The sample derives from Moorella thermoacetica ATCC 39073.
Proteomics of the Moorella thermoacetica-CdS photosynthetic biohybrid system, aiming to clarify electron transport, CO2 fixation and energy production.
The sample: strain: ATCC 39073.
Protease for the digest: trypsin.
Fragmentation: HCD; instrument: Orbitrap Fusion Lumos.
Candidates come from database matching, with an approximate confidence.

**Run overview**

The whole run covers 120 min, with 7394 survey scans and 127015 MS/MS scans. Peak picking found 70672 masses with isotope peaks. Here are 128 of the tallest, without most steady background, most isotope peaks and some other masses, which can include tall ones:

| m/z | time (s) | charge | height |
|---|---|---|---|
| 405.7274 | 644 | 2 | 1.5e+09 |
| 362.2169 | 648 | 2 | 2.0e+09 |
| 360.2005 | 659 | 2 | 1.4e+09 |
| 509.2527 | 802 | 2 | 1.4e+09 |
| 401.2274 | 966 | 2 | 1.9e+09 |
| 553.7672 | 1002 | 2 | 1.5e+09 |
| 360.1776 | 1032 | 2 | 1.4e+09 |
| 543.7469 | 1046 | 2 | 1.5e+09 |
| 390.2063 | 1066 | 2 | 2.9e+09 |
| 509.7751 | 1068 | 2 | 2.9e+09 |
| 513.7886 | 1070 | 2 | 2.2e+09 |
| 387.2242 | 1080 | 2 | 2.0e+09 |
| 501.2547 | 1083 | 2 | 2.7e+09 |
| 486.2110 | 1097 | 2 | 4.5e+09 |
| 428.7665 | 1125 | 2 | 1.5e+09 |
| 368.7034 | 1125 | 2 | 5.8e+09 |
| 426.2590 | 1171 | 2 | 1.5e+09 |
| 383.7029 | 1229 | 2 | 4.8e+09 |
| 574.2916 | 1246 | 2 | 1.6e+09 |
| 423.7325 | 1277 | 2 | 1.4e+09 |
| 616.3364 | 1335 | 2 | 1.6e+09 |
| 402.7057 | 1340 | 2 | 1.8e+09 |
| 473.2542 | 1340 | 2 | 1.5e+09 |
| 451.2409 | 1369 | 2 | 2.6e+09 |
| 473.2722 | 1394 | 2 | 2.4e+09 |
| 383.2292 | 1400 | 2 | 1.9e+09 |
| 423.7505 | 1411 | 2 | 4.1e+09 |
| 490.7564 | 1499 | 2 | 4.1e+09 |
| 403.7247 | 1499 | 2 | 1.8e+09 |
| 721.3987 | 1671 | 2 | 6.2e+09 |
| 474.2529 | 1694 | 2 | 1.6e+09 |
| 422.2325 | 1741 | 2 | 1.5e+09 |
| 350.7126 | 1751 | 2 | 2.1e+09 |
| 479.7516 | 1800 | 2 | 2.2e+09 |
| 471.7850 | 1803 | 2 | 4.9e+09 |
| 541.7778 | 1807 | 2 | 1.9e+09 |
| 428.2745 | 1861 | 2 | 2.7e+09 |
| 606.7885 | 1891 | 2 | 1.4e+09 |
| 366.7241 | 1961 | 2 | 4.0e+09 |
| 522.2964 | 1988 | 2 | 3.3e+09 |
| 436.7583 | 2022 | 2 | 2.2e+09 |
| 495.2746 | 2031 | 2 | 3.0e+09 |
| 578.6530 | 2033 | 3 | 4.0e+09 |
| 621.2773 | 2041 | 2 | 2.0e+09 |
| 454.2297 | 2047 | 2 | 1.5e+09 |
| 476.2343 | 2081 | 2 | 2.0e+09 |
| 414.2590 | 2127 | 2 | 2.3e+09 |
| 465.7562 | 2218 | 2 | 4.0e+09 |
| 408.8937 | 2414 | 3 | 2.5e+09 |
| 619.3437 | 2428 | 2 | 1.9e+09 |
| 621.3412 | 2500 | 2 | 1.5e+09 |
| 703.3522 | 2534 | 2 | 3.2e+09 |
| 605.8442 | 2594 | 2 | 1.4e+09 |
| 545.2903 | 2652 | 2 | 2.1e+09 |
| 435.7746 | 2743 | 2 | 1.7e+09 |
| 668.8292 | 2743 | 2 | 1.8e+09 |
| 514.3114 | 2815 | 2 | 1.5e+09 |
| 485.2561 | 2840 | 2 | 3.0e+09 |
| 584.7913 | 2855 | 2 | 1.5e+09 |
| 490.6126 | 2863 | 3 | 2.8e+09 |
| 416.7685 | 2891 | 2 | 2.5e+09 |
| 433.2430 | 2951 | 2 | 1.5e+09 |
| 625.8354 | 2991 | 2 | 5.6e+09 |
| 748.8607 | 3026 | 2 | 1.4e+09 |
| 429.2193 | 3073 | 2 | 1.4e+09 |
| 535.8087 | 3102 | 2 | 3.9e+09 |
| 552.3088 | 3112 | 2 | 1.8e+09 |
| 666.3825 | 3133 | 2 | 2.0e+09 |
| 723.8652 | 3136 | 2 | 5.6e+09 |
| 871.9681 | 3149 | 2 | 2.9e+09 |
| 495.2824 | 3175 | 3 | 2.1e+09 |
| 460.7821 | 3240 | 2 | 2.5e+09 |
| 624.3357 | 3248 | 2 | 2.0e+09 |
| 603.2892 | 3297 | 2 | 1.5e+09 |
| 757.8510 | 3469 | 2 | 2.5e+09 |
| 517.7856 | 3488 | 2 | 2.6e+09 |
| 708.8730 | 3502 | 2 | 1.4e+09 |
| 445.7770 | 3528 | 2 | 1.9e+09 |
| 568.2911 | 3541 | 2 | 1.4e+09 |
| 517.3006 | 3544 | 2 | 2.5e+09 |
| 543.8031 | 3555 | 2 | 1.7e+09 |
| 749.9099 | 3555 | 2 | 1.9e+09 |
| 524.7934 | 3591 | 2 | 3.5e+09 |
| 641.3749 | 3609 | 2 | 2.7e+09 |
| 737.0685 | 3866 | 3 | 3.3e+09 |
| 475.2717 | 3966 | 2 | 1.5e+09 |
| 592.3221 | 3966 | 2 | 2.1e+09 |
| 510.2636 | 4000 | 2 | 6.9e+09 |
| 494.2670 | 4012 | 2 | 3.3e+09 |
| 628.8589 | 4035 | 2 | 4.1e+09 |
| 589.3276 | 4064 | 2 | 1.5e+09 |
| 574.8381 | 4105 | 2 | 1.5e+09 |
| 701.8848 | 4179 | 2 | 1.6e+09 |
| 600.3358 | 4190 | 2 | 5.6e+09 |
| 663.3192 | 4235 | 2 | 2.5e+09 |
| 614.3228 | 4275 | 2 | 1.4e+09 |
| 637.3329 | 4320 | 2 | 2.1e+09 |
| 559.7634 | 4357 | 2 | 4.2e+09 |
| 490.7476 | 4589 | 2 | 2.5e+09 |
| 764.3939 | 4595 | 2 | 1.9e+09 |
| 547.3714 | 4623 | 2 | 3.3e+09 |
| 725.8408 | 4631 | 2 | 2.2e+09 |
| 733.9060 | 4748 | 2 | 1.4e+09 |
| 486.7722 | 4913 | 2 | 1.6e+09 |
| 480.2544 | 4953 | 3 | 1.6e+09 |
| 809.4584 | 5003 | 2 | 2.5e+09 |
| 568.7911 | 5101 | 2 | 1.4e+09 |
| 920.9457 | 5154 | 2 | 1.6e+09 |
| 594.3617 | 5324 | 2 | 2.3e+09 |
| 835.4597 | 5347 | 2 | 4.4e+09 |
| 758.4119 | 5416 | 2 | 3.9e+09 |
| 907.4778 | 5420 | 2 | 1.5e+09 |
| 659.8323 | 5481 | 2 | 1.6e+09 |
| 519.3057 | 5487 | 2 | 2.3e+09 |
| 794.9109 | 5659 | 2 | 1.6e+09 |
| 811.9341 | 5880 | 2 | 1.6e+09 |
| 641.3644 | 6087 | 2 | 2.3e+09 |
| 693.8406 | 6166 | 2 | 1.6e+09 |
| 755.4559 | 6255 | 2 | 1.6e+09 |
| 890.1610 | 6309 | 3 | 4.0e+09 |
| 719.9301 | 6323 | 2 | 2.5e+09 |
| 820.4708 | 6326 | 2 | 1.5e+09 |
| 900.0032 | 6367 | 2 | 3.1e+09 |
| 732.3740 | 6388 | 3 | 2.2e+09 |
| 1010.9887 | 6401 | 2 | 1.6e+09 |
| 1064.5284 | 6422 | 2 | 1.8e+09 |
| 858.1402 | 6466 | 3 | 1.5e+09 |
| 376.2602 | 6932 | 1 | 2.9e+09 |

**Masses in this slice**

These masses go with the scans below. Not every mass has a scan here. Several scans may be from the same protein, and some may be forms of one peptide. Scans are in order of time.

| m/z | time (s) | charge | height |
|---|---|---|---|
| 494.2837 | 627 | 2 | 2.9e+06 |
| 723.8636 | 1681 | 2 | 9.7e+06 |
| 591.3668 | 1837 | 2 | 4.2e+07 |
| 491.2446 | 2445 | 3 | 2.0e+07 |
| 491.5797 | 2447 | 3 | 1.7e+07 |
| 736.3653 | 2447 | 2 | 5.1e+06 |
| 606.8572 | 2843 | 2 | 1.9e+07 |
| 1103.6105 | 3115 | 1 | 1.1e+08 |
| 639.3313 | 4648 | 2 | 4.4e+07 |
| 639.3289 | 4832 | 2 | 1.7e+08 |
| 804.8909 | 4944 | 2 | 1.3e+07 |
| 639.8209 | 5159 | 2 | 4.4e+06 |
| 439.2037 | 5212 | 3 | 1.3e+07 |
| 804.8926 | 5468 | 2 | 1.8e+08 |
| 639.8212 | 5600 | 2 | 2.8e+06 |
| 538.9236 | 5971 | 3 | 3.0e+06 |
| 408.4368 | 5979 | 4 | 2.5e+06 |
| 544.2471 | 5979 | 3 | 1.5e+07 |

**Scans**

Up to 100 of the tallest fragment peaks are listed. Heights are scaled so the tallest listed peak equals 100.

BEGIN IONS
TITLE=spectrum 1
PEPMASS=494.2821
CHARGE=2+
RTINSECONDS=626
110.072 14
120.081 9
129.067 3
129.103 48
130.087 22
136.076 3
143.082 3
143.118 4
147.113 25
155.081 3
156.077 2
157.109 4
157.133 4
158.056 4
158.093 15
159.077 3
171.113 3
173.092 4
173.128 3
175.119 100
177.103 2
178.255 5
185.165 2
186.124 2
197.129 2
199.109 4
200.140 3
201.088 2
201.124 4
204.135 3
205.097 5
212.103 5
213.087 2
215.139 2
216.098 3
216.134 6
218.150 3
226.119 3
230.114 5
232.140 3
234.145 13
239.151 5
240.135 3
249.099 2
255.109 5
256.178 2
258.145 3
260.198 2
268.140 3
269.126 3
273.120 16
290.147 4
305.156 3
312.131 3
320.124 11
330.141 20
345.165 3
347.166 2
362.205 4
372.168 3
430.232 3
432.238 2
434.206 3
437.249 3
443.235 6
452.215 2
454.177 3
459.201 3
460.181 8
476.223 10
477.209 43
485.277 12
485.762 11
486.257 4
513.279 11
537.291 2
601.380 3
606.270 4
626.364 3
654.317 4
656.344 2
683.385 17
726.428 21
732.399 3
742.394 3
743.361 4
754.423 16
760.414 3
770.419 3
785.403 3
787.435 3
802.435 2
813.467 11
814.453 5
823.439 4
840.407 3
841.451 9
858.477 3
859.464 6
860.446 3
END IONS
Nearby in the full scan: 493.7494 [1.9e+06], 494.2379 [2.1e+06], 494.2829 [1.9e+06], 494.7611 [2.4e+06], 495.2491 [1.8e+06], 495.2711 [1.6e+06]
Peak assignments:
ion	m/z
y1	147.113
y2	234.145
y4	362.205
b2	256.178
b4	513.279
b5	626.364
b6	683.385
b7	754.423
b8	841.451
y1-H2O	129.103
y1-NH3	130.087
y2-H2O	216.134
y4-NH3^2	173.092
b2-NH3	239.151
b8-H2O	823.439
a7	726.428
parent-H2O^2	485.277
internal GAS	216.098
Proposed peptides:
1. VRQEIGASK [99%]

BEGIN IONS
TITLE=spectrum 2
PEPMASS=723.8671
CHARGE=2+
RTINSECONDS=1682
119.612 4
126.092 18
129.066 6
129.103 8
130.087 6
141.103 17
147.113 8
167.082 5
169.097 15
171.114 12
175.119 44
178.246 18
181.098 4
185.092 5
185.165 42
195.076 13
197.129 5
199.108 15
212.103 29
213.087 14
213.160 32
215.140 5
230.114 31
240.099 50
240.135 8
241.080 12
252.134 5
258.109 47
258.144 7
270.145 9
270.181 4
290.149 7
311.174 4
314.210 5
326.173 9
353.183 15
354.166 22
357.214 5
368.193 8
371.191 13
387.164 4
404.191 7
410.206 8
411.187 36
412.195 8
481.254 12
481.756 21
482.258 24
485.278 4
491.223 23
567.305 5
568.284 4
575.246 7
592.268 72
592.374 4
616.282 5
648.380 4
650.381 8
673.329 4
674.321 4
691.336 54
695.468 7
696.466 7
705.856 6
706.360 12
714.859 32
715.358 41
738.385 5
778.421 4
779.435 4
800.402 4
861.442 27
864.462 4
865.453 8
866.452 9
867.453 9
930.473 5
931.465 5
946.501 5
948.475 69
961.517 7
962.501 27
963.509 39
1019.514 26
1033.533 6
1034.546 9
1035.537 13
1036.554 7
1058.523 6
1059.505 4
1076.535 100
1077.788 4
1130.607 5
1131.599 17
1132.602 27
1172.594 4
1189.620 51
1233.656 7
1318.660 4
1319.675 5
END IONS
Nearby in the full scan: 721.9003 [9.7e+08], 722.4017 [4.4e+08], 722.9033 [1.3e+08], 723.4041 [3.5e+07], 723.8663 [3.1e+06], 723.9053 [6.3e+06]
Peak assignments:
ion	m/z
y1	175.119
y2	290.149
y3	404.191
y4	491.223
y5	592.268
y6	691.336
y7	861.442
y8	948.475
y9	1019.514
y10	1076.535
y11	1189.620
y12	1318.660
b2	258.109
b3	371.191
y3-NH3	387.164
y5-NH3	575.246
y6-H2O	673.329
y8-H2O	930.473
y10-H2O	1058.523
y10-NH3	1059.505
y11-NH3	1172.594
b2-H2O	240.099
b2-NH3	241.080
b3-H2O	353.183
b3-NH3	354.166
b4-H2O	410.206
b4-NH3	411.187
b7-H2O	738.385
a2	230.114
parent-H2O^2	714.859
internal GA	129.066
internal IG	171.114
internal SK[Acetyl]-H2O	240.135
internal SK[Acetyl]	258.144
internal K[Acetyl]V	270.181
internal SK[Acetyl]V	357.214
imm. K(ac)-NH3	126.092
parent-H2O^2 iso1	715.358
Proposed peptides:
1. QEIGASK[Acetyl]VTSNDR [90%]

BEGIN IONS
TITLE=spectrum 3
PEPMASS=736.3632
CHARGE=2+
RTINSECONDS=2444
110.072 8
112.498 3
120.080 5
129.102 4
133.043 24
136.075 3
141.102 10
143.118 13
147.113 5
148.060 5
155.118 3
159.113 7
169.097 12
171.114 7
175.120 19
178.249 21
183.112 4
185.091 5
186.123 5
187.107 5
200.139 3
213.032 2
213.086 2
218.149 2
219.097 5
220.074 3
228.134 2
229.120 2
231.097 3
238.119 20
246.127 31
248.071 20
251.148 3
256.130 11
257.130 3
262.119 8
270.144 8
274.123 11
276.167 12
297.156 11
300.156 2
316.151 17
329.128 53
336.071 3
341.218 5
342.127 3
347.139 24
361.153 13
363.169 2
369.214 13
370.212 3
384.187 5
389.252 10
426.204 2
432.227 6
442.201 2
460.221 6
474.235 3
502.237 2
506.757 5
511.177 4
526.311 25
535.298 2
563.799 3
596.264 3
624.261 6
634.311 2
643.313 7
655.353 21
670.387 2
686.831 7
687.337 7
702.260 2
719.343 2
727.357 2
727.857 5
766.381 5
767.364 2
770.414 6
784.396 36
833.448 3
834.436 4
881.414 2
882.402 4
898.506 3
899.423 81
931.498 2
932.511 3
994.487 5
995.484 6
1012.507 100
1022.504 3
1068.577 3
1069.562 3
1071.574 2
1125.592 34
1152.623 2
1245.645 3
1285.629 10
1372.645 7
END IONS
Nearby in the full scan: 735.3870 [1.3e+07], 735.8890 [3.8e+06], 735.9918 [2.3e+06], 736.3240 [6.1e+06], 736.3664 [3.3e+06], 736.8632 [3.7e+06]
Peak assignments:
ion	m/z
y1	175.120
y2	276.167
y3	389.252
y4	526.311
y5	655.353
y6	784.396
y7	899.423
y8	1012.507
y8^2	506.757
y9	1125.592
y10	1285.629
y10^2	643.313
y11	1372.645
y11^2	686.831
b2	187.107
b3	347.139
b4	460.221
y6-H2O	766.381
y6-NH3	767.364
y6-NH3^2	384.187
y7-H2O	881.414
y7-NH3	882.402
y8-H2O	994.487
y8-NH3	995.484
y10-H2O^2	634.311
b2-H2O	169.097
b3-H2O	329.128
a2	159.113
a4	432.227
parent-H2O^2	727.357
parent-NH3^2	727.857
internal SC[Carbamidomethyl]-CO	220.074
internal ID	229.120
internal C[Carbamidomethyl]I-CO	246.127
internal SC[Carbamidomethyl]	248.071
internal HL	251.148
internal C[Carbamidomethyl]I	274.123
internal SC[Carbamidomethyl]I	361.153
internal SC[Carbamidomethyl]II	474.235
internal C[Carbamidomethyl]IID	502.237
internal DEEH	511.177
imm. H	110.072
imm. C(cam)	133.043
y11^2 iso1	687.337
Proposed peptides:
1. VSC[Carbamidomethyl]IIDEEHLTR [99%]

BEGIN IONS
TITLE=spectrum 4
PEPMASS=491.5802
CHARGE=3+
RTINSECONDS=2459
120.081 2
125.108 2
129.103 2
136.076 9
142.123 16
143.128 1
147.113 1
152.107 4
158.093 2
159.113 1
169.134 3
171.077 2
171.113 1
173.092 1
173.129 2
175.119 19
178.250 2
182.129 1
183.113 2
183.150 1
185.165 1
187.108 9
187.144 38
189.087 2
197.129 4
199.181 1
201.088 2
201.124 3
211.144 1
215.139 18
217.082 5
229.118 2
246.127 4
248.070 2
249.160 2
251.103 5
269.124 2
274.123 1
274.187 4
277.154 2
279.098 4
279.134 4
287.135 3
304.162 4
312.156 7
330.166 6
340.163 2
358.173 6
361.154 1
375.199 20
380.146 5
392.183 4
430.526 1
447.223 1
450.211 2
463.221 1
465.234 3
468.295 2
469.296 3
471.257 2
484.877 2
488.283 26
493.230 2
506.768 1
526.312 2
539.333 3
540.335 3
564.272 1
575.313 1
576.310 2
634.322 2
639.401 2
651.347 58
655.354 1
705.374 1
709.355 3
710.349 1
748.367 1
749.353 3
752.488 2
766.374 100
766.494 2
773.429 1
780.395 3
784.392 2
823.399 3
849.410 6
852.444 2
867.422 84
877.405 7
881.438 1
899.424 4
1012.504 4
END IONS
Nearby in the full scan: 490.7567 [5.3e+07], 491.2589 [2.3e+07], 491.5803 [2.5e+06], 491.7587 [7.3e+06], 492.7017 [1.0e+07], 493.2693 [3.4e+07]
Peak assignments:
ion	m/z
y1	175.119
y4	526.312
y5	655.354
y6	784.392
y7	899.424
y7^2	450.211
y8	1012.504
b2	187.108
y1-NH3	158.093
a2	159.113
internal SC[Carbamidomethyl]I	361.154
Proposed peptides:
1. VSC[Carbamidomethyl]IIDEEHLTR as its M+1 isotope [85%]
2. something else [15%]

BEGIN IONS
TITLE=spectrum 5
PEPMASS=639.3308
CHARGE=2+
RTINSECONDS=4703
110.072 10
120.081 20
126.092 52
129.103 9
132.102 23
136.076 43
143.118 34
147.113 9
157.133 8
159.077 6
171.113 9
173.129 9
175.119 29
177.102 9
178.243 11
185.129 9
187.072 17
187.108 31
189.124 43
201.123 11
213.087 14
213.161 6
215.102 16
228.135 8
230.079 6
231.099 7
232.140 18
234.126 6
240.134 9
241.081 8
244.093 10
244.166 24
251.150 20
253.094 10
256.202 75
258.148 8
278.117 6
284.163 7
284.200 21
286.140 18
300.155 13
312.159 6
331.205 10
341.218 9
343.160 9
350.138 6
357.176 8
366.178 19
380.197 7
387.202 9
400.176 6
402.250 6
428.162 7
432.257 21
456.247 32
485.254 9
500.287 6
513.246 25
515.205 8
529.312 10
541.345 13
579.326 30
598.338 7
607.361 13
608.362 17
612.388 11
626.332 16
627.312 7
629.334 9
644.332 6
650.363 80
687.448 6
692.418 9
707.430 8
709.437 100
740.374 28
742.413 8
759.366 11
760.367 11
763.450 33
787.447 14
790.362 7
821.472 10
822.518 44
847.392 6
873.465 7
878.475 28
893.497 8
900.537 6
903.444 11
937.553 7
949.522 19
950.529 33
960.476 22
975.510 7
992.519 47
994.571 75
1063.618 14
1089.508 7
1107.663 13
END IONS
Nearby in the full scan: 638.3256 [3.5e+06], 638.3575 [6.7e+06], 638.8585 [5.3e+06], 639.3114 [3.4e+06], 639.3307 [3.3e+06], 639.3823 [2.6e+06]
Peak assignments:
ion	m/z
y1	175.119
y2	232.140
y4	432.257
y5	579.326
y6	650.363
y7	763.450
y8	878.475
y9	992.519
b3	286.140
b5	515.205
a3	258.148
internal DIA	300.155
internal IND	343.160
internal INDI	456.247
imm. F	120.081
Proposed peptides:
1. DGINDIAFTVGR [99%]

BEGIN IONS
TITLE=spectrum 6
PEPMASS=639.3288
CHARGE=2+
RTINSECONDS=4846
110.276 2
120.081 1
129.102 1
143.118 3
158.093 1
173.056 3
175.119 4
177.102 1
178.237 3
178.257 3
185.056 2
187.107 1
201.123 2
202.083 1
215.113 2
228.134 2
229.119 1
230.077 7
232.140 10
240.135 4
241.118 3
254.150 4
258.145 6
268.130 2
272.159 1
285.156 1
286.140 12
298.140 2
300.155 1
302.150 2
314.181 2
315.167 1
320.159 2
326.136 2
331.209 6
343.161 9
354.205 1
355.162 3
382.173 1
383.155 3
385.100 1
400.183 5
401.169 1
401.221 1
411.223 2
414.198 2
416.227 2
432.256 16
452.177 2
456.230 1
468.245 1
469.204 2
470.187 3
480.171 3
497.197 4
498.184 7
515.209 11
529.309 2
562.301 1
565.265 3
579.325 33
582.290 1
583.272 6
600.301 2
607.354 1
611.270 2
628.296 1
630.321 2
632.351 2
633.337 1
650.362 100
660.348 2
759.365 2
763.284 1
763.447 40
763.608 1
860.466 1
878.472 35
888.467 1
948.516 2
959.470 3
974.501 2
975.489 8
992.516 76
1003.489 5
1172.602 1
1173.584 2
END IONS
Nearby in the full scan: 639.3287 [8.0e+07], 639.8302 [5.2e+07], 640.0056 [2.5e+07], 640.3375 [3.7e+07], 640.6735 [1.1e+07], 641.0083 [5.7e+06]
The same precursor as scan 5, but 2 min later. The peaks in common include scan 5's y1, y2, y4, y5, y6, y7, y8 and y9.
Peak assignments:
ion	m/z
y1	175.119
y2	232.140
y3	331.209
y4	432.256
y5	579.325
y6	650.362
y7	763.447
y8	878.472
y9	992.516
b2	173.056
b3	286.140
b4	400.183
b5	515.209
b6	628.296
y1-NH3	158.093
y2-NH3	215.113
y3-NH3	314.181
y5-NH3	562.301
y6-H2O	632.351
y6-NH3	633.337
y8-H2O	860.466
y9-H2O	974.501
y9-NH3	975.489
b3-H2O	268.130
b4-H2O	382.173
b4-NH3	383.155
b5-H2O	497.197
b5-NH3	498.184
b6-NH3	611.270
a3	258.145
a6	600.301
parent-H2O^2	630.321
internal TV	201.123
internal ND-CO	202.083
internal IN	228.134
internal DI	229.119
internal ND	230.077
internal GIN	285.156
internal DIA	300.155
internal AFT-H2O	302.150
internal AFT	320.159
internal IND	343.161
internal NDIA	414.198
imm. F	120.081
Proposed peptides:
1. DGINDIAFTVGR [99%]

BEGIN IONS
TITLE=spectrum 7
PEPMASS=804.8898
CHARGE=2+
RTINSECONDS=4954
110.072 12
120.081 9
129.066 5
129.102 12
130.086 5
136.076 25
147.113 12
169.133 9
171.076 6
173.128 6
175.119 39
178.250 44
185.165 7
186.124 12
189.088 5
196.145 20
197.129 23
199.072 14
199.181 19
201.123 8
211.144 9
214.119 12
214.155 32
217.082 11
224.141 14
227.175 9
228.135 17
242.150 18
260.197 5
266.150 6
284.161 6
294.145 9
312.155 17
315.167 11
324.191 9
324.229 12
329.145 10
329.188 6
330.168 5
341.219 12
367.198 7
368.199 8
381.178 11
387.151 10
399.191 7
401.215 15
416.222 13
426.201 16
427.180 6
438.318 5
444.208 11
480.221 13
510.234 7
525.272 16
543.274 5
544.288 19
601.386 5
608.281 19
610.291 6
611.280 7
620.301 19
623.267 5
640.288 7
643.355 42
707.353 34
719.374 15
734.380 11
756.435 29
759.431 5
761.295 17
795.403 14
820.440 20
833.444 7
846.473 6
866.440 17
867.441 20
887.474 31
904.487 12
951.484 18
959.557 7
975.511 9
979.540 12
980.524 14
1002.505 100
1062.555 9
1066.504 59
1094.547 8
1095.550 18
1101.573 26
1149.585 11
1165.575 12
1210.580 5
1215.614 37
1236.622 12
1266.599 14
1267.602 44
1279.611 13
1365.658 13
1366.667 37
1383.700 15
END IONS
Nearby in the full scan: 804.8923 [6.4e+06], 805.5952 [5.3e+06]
Peak assignments:
ion	m/z
y1	175.119
y4	480.221
y5	608.281
y6	707.353
y7	820.440
y8	951.484
y9	1066.504
y10	1165.575
y11	1279.611
b2	217.082
b3	330.168
b4	444.208
b5	543.274
y5-CH4SO	544.288
y6-CH4SO	643.355
y7-CH4SO	756.435
y8-CH4SO	887.474
y9-CH4SO	1002.505
y10-CH4SO	1101.573
y11-CH4SO	1215.614
b2-H2O	199.072
b3-H2O	312.155
b4-H2O	426.201
b4-NH3	427.180
b5-H2O	525.272
b6-H2O	640.288
a2	189.088
internal SIN	315.167
internal NVD	329.145
internal IVQ	341.219
Proposed peptides:
1. ESINVDMIVQSAM[Oxidation]R [99%]
Probably co-isolated: LIFSSSAAVYGIPER [z=2] - b2 227.175, y3 401.215, y6 734.380, y8 904.487, y10 1062.555, y11 1149.585, y12 1236.622, y13 1383.700

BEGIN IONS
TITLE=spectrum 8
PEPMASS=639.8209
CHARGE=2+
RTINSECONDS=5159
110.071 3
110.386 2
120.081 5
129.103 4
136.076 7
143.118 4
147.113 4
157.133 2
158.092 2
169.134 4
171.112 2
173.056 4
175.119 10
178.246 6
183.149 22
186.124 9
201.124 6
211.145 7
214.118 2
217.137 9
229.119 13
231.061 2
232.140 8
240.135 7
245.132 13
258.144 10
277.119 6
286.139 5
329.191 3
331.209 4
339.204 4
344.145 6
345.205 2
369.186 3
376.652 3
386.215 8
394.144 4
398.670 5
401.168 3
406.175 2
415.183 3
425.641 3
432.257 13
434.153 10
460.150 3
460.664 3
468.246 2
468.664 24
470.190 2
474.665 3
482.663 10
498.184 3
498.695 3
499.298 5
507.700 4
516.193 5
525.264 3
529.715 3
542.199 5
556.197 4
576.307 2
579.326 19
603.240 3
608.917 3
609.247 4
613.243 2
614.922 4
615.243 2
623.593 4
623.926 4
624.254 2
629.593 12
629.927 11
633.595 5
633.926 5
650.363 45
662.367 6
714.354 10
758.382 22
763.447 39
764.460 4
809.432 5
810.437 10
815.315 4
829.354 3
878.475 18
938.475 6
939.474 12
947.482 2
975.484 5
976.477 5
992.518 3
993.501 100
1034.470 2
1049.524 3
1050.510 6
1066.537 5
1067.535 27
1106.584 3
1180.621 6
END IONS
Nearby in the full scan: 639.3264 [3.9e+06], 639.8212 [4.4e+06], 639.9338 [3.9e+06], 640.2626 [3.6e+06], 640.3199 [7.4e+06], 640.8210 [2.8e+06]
Relative to scan 5, this peptide measures about 0.98 Da heavier. Shared peaks include scan 5's b3, y1, y2, y4, y5, y6, y7 and y8. Moved by the same mass: scan 5's b5 to 516.193, y9 to 993.501.
Peak assignments:
ion	m/z
y1	175.119
y2	232.140
y3	331.209
y4	432.257
y5	579.326
y6	650.363
y7	763.447
y8	878.475
y9	993.501
y10	1106.584
b2	173.056
b3	286.139
b4	401.168
b5	516.193
y1-NH3	158.092
y9-H2O	975.484
y9-NH3	976.477
b5-H2O	498.184
a3	258.144
internal IN[Deamidated]D	344.145
internal N[Deamidated]DIA	415.183
imm. F	120.081
Proposed peptides:
1. DGIN[Deamidated]DIAFTVGR [99%]

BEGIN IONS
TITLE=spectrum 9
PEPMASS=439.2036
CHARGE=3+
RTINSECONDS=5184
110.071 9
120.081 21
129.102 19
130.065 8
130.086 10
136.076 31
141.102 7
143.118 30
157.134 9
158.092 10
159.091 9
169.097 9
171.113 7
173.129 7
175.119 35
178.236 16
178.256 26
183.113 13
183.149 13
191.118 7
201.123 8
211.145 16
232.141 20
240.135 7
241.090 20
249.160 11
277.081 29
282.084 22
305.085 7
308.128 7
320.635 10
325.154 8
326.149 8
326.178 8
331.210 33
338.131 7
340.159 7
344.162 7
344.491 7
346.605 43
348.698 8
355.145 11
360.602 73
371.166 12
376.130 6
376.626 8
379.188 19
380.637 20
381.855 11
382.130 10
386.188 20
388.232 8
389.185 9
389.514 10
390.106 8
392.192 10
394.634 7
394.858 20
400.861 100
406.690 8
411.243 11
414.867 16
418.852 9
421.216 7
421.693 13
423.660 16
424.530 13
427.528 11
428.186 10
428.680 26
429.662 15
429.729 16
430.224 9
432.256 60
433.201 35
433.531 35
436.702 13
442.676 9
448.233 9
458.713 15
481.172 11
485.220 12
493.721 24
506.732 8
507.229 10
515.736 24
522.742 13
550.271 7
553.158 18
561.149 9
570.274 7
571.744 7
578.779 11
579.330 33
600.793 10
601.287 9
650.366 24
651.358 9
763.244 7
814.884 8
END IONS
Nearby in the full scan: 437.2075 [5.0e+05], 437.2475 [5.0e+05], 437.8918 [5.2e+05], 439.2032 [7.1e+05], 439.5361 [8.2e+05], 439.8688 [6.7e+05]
Compared with scan 5, the neutral mass is about 37.94 Da heavier. The peaks in common include scan 5's y1, y2, y4, y5 and y6. Moved by the same mass: that scan's b5 to 553.158.
Peak assignments:
ion	m/z
y1	175.119
y2	232.141
y3	331.210
y4	432.256
y5	579.330
y6	650.366
y8^2	458.713
y9^2	515.736
y9^3	344.162
y10^3	381.855
y11^2	600.793
y11^3	400.861
b5	553.158
y1-NH3	158.092
y9-H2O^2	506.732
y9-NH3^2	507.229
parent-H2O^3	433.201
parent-NH3^3	433.531
imm. F	120.081
Proposed peptides:
1. DGINDIAFTVGR with a calcium ion in place of two protons (+37.947 Da); the site is not settled [90%]

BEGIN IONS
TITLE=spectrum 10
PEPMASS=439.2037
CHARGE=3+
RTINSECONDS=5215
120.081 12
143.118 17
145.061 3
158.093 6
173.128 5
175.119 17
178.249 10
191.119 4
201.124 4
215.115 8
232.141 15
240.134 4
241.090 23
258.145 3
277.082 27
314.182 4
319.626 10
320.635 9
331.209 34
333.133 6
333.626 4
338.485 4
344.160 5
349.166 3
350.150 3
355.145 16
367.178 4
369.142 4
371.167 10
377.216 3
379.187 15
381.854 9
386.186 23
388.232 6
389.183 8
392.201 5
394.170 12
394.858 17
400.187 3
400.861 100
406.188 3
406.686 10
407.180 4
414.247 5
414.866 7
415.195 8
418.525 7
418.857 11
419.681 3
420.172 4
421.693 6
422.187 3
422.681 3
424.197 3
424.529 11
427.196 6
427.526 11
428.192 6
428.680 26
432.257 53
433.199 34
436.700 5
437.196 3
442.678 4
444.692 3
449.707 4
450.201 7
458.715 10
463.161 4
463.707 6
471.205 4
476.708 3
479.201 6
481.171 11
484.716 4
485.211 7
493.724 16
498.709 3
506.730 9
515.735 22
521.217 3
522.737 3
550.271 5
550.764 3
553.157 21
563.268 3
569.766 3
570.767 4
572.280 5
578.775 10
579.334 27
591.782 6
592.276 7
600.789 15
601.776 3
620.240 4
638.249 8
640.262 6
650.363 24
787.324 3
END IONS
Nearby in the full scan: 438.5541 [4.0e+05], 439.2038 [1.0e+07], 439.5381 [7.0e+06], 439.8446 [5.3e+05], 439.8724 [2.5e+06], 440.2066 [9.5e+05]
Same precursor as scan 9. Shared peaks include scan 9's y4, y6, y8^2, y9^2, y9^3, y10^3, y11^2 and y11^3.
Peak assignments:
ion	m/z
y1	175.119
y2	232.141
y3	331.209
y4	432.257
y6	650.363
y8^2	458.715
y9^2	515.735
y9^3	344.160
y10^2	572.280
y10^3	381.854
y11^2	600.789
y11^3	400.861
b4	400.187
b5	553.157
y1-NH3	158.093
y2-NH3	215.115
y3-NH3	314.182
y4-H2O	414.247
y8-H2O^2	449.707
y8-NH3^2	450.201
y9-H2O^2	506.730
y10-H2O^2	563.268
y11-H2O^2	591.782
y11-NH3^2	592.276
a2	145.061
a3	258.145
parent-H2O^3	433.199
imm. F	120.081
Proposed peptides:
1. DGINDIAFTVGR with a calcium ion in place of two protons (+37.947 Da); the site is not settled [90%]

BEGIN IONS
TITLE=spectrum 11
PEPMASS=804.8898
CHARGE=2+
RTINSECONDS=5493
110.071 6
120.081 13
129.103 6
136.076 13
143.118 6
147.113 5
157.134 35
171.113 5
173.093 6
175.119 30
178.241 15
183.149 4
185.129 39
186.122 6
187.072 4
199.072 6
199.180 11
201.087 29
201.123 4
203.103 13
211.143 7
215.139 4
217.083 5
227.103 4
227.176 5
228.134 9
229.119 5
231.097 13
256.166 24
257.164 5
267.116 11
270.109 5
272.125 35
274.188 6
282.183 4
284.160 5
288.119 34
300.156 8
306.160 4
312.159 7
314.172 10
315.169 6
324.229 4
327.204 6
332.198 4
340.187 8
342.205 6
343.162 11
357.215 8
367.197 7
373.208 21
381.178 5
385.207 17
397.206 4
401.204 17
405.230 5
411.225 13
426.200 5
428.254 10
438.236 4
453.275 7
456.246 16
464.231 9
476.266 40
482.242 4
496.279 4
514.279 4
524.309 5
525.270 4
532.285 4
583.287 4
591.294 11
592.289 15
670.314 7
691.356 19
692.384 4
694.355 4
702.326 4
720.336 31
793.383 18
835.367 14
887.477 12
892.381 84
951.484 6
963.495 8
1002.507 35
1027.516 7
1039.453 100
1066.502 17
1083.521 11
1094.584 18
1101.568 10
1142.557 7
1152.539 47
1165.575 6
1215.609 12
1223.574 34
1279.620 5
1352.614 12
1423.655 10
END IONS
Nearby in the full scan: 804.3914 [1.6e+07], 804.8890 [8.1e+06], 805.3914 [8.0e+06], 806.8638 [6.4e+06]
Same precursor as scan 7, but 9 min later. A modification may sit on another residue here, which would move the fragments between the two sites. Recurring here: that scan's b2, y1, y8, y9, y10 and y11.
Peak assignments:
ion	m/z
y1	175.119
y2	306.160
y4	464.231
y5	592.289
y6	691.356
y8	951.484
y9	1066.502
y10	1165.575
y10^2	583.287
y11	1279.620
b2	217.083
y8-CH4SO	887.477
y9-CH4SO	1002.507
y10-CH4SO	1101.568
b2-H2O	199.072
b3-H2O	312.159
b4-H2O	426.200
b5-H2O	525.270
Proposed peptides:
1. ESINVDM[Oxidation]IVQSAMR [90%]
Probably co-isolated: ALAEALFGDEDAMVR [z=2] - b2 185.129, b3 256.166, y2 274.188, b4 385.207, y3 405.230, b5 456.246, y4 476.266, y5 591.294, y6 720.336, y7 835.367, y8 892.381, y9 1039.453, y10 1152.539, y11 1223.574, y12 1352.614, y13 1423.655

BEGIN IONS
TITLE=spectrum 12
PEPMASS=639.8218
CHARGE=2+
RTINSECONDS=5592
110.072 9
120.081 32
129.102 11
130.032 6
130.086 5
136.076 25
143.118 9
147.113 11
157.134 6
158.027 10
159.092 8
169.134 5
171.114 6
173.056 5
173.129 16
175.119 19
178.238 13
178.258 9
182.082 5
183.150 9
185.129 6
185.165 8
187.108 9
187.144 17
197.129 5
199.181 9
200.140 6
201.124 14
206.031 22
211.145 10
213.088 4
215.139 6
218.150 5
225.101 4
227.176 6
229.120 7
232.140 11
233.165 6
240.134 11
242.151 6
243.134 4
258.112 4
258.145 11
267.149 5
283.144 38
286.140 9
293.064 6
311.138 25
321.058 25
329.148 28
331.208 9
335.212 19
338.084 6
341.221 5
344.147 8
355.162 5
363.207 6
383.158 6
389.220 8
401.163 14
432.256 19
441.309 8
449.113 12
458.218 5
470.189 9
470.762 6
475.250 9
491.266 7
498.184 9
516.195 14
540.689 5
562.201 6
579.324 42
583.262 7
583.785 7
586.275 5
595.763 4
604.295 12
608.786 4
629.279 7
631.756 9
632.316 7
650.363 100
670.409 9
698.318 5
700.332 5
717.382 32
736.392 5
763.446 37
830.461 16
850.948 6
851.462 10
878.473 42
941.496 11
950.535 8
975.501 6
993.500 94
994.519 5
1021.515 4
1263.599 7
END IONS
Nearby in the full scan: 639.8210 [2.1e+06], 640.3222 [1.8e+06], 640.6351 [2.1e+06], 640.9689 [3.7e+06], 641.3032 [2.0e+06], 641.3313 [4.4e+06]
The same precursor as scan 8, but 7 min later. Recurring here: that scan's y2, y3, y4, y5, y6, y7, y8 and y9.
Peak assignments:
ion	m/z
y1	175.119
y2	232.140
y3	331.208
y4	432.256
y5	579.324
y6	650.363
y7	763.446
y8	878.473
y9	993.500
b2	173.056
b3	286.140
b4	401.163
b5	516.195
b6	629.279
b4-H2O	383.158
b5-H2O	498.184
a3	258.145
internal IN[Deamidated]D	344.147
imm. F	120.081
Proposed peptides:
1. DGIN[Deamidated]DIAFTVGR [99%]

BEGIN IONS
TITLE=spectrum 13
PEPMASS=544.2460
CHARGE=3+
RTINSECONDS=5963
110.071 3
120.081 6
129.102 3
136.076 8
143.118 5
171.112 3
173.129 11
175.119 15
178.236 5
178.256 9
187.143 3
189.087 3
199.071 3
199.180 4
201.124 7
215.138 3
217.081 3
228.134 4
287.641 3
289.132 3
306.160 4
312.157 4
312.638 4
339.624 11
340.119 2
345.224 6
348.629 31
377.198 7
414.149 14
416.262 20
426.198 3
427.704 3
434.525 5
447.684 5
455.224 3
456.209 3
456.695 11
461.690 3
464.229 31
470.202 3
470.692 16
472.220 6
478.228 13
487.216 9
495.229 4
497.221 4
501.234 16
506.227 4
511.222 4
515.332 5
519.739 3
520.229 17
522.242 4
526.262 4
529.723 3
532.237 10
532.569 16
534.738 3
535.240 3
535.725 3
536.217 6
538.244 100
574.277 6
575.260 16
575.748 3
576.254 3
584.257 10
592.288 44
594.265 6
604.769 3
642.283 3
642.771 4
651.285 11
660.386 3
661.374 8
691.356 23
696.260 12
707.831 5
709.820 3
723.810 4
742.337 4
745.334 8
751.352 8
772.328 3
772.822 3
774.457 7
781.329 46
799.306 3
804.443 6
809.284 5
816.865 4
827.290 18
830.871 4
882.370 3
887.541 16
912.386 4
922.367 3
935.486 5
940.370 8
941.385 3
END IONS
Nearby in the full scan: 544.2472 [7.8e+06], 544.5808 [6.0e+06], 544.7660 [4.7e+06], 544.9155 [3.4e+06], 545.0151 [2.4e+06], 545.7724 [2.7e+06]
Relative to scan 11, this peptide measures about 21.95 Da heavier. Recurring here: that scan's b2, y1, y2, y4, y5 and y6. Shifted by that mass, divided by the ion's charge: scan 11's y10^2 to 594.265.
Peak assignments:
ion	m/z
y1	175.119
y2	306.160
y3	377.198
y4	464.229
y5	592.288
y6	691.356
y7	804.443
y8	935.486
y10^2	594.265
y11^2	651.285
y11^3	434.525
y12^2	707.831
y12^3	472.220
y13^2	751.352
y13^3	501.234
b2	217.081
b6	696.260
b7	827.290
b8	940.370
y2-NH3	289.132
y5-H2O	574.277
y5-NH3	575.260
y5-H2O^2	287.641
y9-H2O^2	535.725
y9-NH3^2	536.217
y11-H2O^2	642.283
y11-NH3^2	642.771
y13-H2O^2	742.337
b2-H2O	199.071
b3-H2O	312.157
b4-H2O	426.198
b7-H2O	809.284
b8-H2O	922.367
a2	189.087
a8	912.386
parent-H2O^3	538.244
internal SI-CO	173.129
internal SI	201.124
internal IN	228.134
Proposed peptides:
1. ESINVDMIVQSAMR, carrying a calcium ion in place of two protons (+37.947 Da) at an undetermined site [90%]

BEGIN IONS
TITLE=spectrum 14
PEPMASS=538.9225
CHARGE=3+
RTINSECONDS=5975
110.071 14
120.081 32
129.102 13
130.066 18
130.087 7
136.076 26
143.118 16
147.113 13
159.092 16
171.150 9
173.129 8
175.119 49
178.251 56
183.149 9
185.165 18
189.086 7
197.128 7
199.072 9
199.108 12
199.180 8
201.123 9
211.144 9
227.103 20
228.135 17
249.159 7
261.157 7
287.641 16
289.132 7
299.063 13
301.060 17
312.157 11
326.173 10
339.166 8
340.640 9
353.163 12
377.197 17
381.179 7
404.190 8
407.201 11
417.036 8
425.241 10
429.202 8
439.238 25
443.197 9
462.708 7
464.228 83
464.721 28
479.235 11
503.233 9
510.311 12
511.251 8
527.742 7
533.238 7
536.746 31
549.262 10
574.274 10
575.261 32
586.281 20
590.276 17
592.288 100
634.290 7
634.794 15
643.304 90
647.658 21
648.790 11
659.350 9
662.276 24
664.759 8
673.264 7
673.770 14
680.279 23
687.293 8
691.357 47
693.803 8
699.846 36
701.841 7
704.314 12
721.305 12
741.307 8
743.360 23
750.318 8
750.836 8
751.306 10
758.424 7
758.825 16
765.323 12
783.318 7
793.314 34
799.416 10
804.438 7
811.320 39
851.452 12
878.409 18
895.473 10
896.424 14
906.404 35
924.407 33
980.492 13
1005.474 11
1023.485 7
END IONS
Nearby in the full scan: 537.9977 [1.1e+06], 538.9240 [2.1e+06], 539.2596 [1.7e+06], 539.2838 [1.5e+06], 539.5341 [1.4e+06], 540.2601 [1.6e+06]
Compared with scan 11, this peptide measures about 5.98 Da heavier. Shared peaks include that scan's y1, y4, y5 and y6. Shifted by that mass, divided by the ion's charge: scan 11's y10^2 to 586.281.
Peak assignments:
ion	m/z
y1	175.119
y3	377.197
y4	464.228
y5	592.288
y6	691.357
y7	804.438
y9^2	536.746
y10^2	586.281
y11^2	643.304
y11^3	429.202
y12^2	699.846
y13^2	743.360
b6	680.279
b7	811.320
b8	924.407
b9	1023.485
y2-NH3	289.132
y5-H2O	574.274
y5-NH3	575.261
y5-H2O^2	287.641
y9-H2O^2	527.742
y11-NH3^2	634.794
b2-H2O	199.072
b3-H2O	312.157
b6-H2O	662.276
b7-H2O	793.314
b8-H2O	906.404
b9-H2O	1005.474
a2	189.086
internal SI-CO	173.129
internal SI	201.123
internal IN	228.135
Proposed peptides:
1. ESINVDMIVQSAMR plus a sodium ion in place of a proton (+21.982 Da), site not determined [90%]

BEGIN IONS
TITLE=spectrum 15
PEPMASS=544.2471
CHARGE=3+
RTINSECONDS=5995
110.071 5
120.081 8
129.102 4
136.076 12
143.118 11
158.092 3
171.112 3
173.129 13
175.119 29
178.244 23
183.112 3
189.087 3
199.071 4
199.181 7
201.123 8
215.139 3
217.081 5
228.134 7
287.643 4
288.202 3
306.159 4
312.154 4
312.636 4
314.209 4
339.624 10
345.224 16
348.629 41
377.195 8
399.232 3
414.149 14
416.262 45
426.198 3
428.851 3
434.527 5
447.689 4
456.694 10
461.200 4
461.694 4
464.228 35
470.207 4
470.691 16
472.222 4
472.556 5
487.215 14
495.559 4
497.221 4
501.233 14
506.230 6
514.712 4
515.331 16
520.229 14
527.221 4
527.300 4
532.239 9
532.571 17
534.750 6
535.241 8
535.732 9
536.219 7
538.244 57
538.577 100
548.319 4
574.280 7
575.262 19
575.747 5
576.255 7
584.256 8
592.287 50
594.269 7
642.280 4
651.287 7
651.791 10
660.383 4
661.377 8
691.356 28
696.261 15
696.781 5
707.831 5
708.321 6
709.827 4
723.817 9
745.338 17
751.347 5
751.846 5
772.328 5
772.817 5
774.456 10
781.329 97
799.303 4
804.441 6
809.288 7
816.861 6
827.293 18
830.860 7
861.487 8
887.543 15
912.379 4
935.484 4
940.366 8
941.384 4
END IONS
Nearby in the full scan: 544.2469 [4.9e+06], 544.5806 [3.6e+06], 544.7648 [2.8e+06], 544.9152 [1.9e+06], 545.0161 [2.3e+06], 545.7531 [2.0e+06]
The same precursor as scan 13. Shared peaks include that scan's y8, y10^2, y11^2, y11^3, y12^2, y12^3, y13^2 and y13^3.
Peak assignments:
ion	m/z
y1	175.119
y2	306.159
y3	377.195
y4	464.228
y5	592.287
y6	691.356
y7	804.441
y8	935.484
y10^2	594.269
y11^2	651.287
y11^3	434.527
y12^2	707.831
y12^3	472.222
y13^2	751.347
y13^3	501.233
b2	217.081
b6	696.261
b7	827.293
b8	940.366
y1-NH3	158.092
y5-H2O	574.280
y5-NH3	575.262
y5-H2O^2	287.643
y9-H2O^2	535.732
y9-NH3^2	536.219
y11-H2O^2	642.280
b2-H2O	199.071
b3-H2O	312.154
b4-H2O	426.198
b7-H2O	809.288
a2	189.087
a7	799.303
a8	912.379
parent-H2O^3	538.244
parent-NH3^3	538.577
internal SI-CO	173.129
internal SI-H2O	183.112
internal SI	201.123
internal IN	228.134
y12^3 iso1	472.556
y11^2 iso1	651.791
y13^2 iso1	751.846
Proposed peptides:
1. ESINVDMIVQSAMR plus a calcium ion in place of two protons (+37.947 Da), site not determined [90%]

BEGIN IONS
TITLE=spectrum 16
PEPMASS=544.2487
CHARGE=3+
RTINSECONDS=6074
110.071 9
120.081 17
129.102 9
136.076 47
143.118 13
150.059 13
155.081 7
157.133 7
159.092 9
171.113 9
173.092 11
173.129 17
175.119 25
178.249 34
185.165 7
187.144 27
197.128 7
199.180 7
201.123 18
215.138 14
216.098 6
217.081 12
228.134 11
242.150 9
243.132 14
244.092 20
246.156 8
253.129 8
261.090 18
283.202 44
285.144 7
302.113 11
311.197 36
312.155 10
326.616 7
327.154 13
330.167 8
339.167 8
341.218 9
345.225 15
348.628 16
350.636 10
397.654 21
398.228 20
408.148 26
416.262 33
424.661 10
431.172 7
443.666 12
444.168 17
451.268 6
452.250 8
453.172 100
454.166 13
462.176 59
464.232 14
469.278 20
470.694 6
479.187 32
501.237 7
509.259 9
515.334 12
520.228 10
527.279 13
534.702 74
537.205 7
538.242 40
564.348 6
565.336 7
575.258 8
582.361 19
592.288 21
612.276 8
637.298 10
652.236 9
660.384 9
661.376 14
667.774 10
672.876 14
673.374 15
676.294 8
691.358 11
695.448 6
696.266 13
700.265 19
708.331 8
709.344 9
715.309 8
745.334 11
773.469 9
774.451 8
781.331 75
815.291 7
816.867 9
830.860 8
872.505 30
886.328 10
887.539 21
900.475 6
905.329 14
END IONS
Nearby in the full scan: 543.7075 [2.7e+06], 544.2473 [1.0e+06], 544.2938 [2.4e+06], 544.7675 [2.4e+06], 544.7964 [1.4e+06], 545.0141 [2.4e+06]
Peak assignments:
ion	m/z
y1	175.119
y4	464.232
y5	592.288
y6	691.358
y13^3	501.237
b2	217.081
b3	330.167
b6	696.266
y5-NH3	575.258
b3-H2O	312.155
parent-H2O^3	538.242
Proposed peptides:
1. ESINVDMIVQSAMR and a potassium ion in place of a proton (+37.956 Da), position not fixed by the fragments [40%]
2. something else [60%]

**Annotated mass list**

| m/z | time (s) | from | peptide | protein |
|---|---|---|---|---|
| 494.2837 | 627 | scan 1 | VRQEIGASK | Aspartokinase (Q2RIX2) |
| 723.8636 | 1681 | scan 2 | QEIGASK[Acetyl]VTSNDR | Aspartokinase (Q2RIX2) |
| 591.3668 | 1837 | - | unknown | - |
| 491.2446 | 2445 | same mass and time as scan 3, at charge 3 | VSC[Carbamidomethyl]IIDEEHLTR | Aspartokinase (Q2RIX2) |
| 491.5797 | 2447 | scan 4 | VSC[Carbamidomethyl]IIDEEHLTR as its M+1 isotope | Aspartokinase (Q2RIX2) |
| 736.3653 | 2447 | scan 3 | VSC[Carbamidomethyl]IIDEEHLTR | Aspartokinase (Q2RIX2) |
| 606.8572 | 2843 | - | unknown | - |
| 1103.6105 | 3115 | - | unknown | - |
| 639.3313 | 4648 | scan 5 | DGINDIAFTVGR | Aspartokinase (Q2RIX2) |
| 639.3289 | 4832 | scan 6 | DGINDIAFTVGR | Aspartokinase (Q2RIX2) |
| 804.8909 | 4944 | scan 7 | ESINVDMIVQSAM[Oxidation]R | Aspartokinase (Q2RIX2) |
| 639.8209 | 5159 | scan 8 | DGIN[Deamidated]DIAFTVGR | Aspartokinase (Q2RIX2) |
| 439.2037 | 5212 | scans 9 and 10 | DGINDIAFTVGR plus a calcium ion in place of two protons (+37.947 Da), site not determined | Aspartokinase (Q2RIX2) |
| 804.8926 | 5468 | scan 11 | ESINVDM[Oxidation]IVQSAMR | Aspartokinase (Q2RIX2) |
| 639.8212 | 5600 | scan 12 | DGIN[Deamidated]DIAFTVGR | Aspartokinase (Q2RIX2) |
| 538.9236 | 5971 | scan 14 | ESINVDMIVQSAMR with a sodium ion in place of a proton (+21.982 Da); the site is not settled | Aspartokinase (Q2RIX2) |
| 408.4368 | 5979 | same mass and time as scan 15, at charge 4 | ESINVDMIVQSAMR + a calcium ion in place of two protons (+37.947 Da) (site open) | Aspartokinase (Q2RIX2) |
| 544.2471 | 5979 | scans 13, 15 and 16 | ESINVDMIVQSAMR and a calcium ion in place of two protons (+37.947 Da), position not fixed by the fragments | Aspartokinase (Q2RIX2) |

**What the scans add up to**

- Scans 1, 2, 3, 4, 5, 6, 7, 8, 9, 10, 11, 12, 13, 14 and 15: 5 peptides of Aspartokinase (Moth_1304, Q2RIX2). These scans cover residues 286-311, 324-338 and 380-391 of its 405 residues. Scan 16 may belong here too.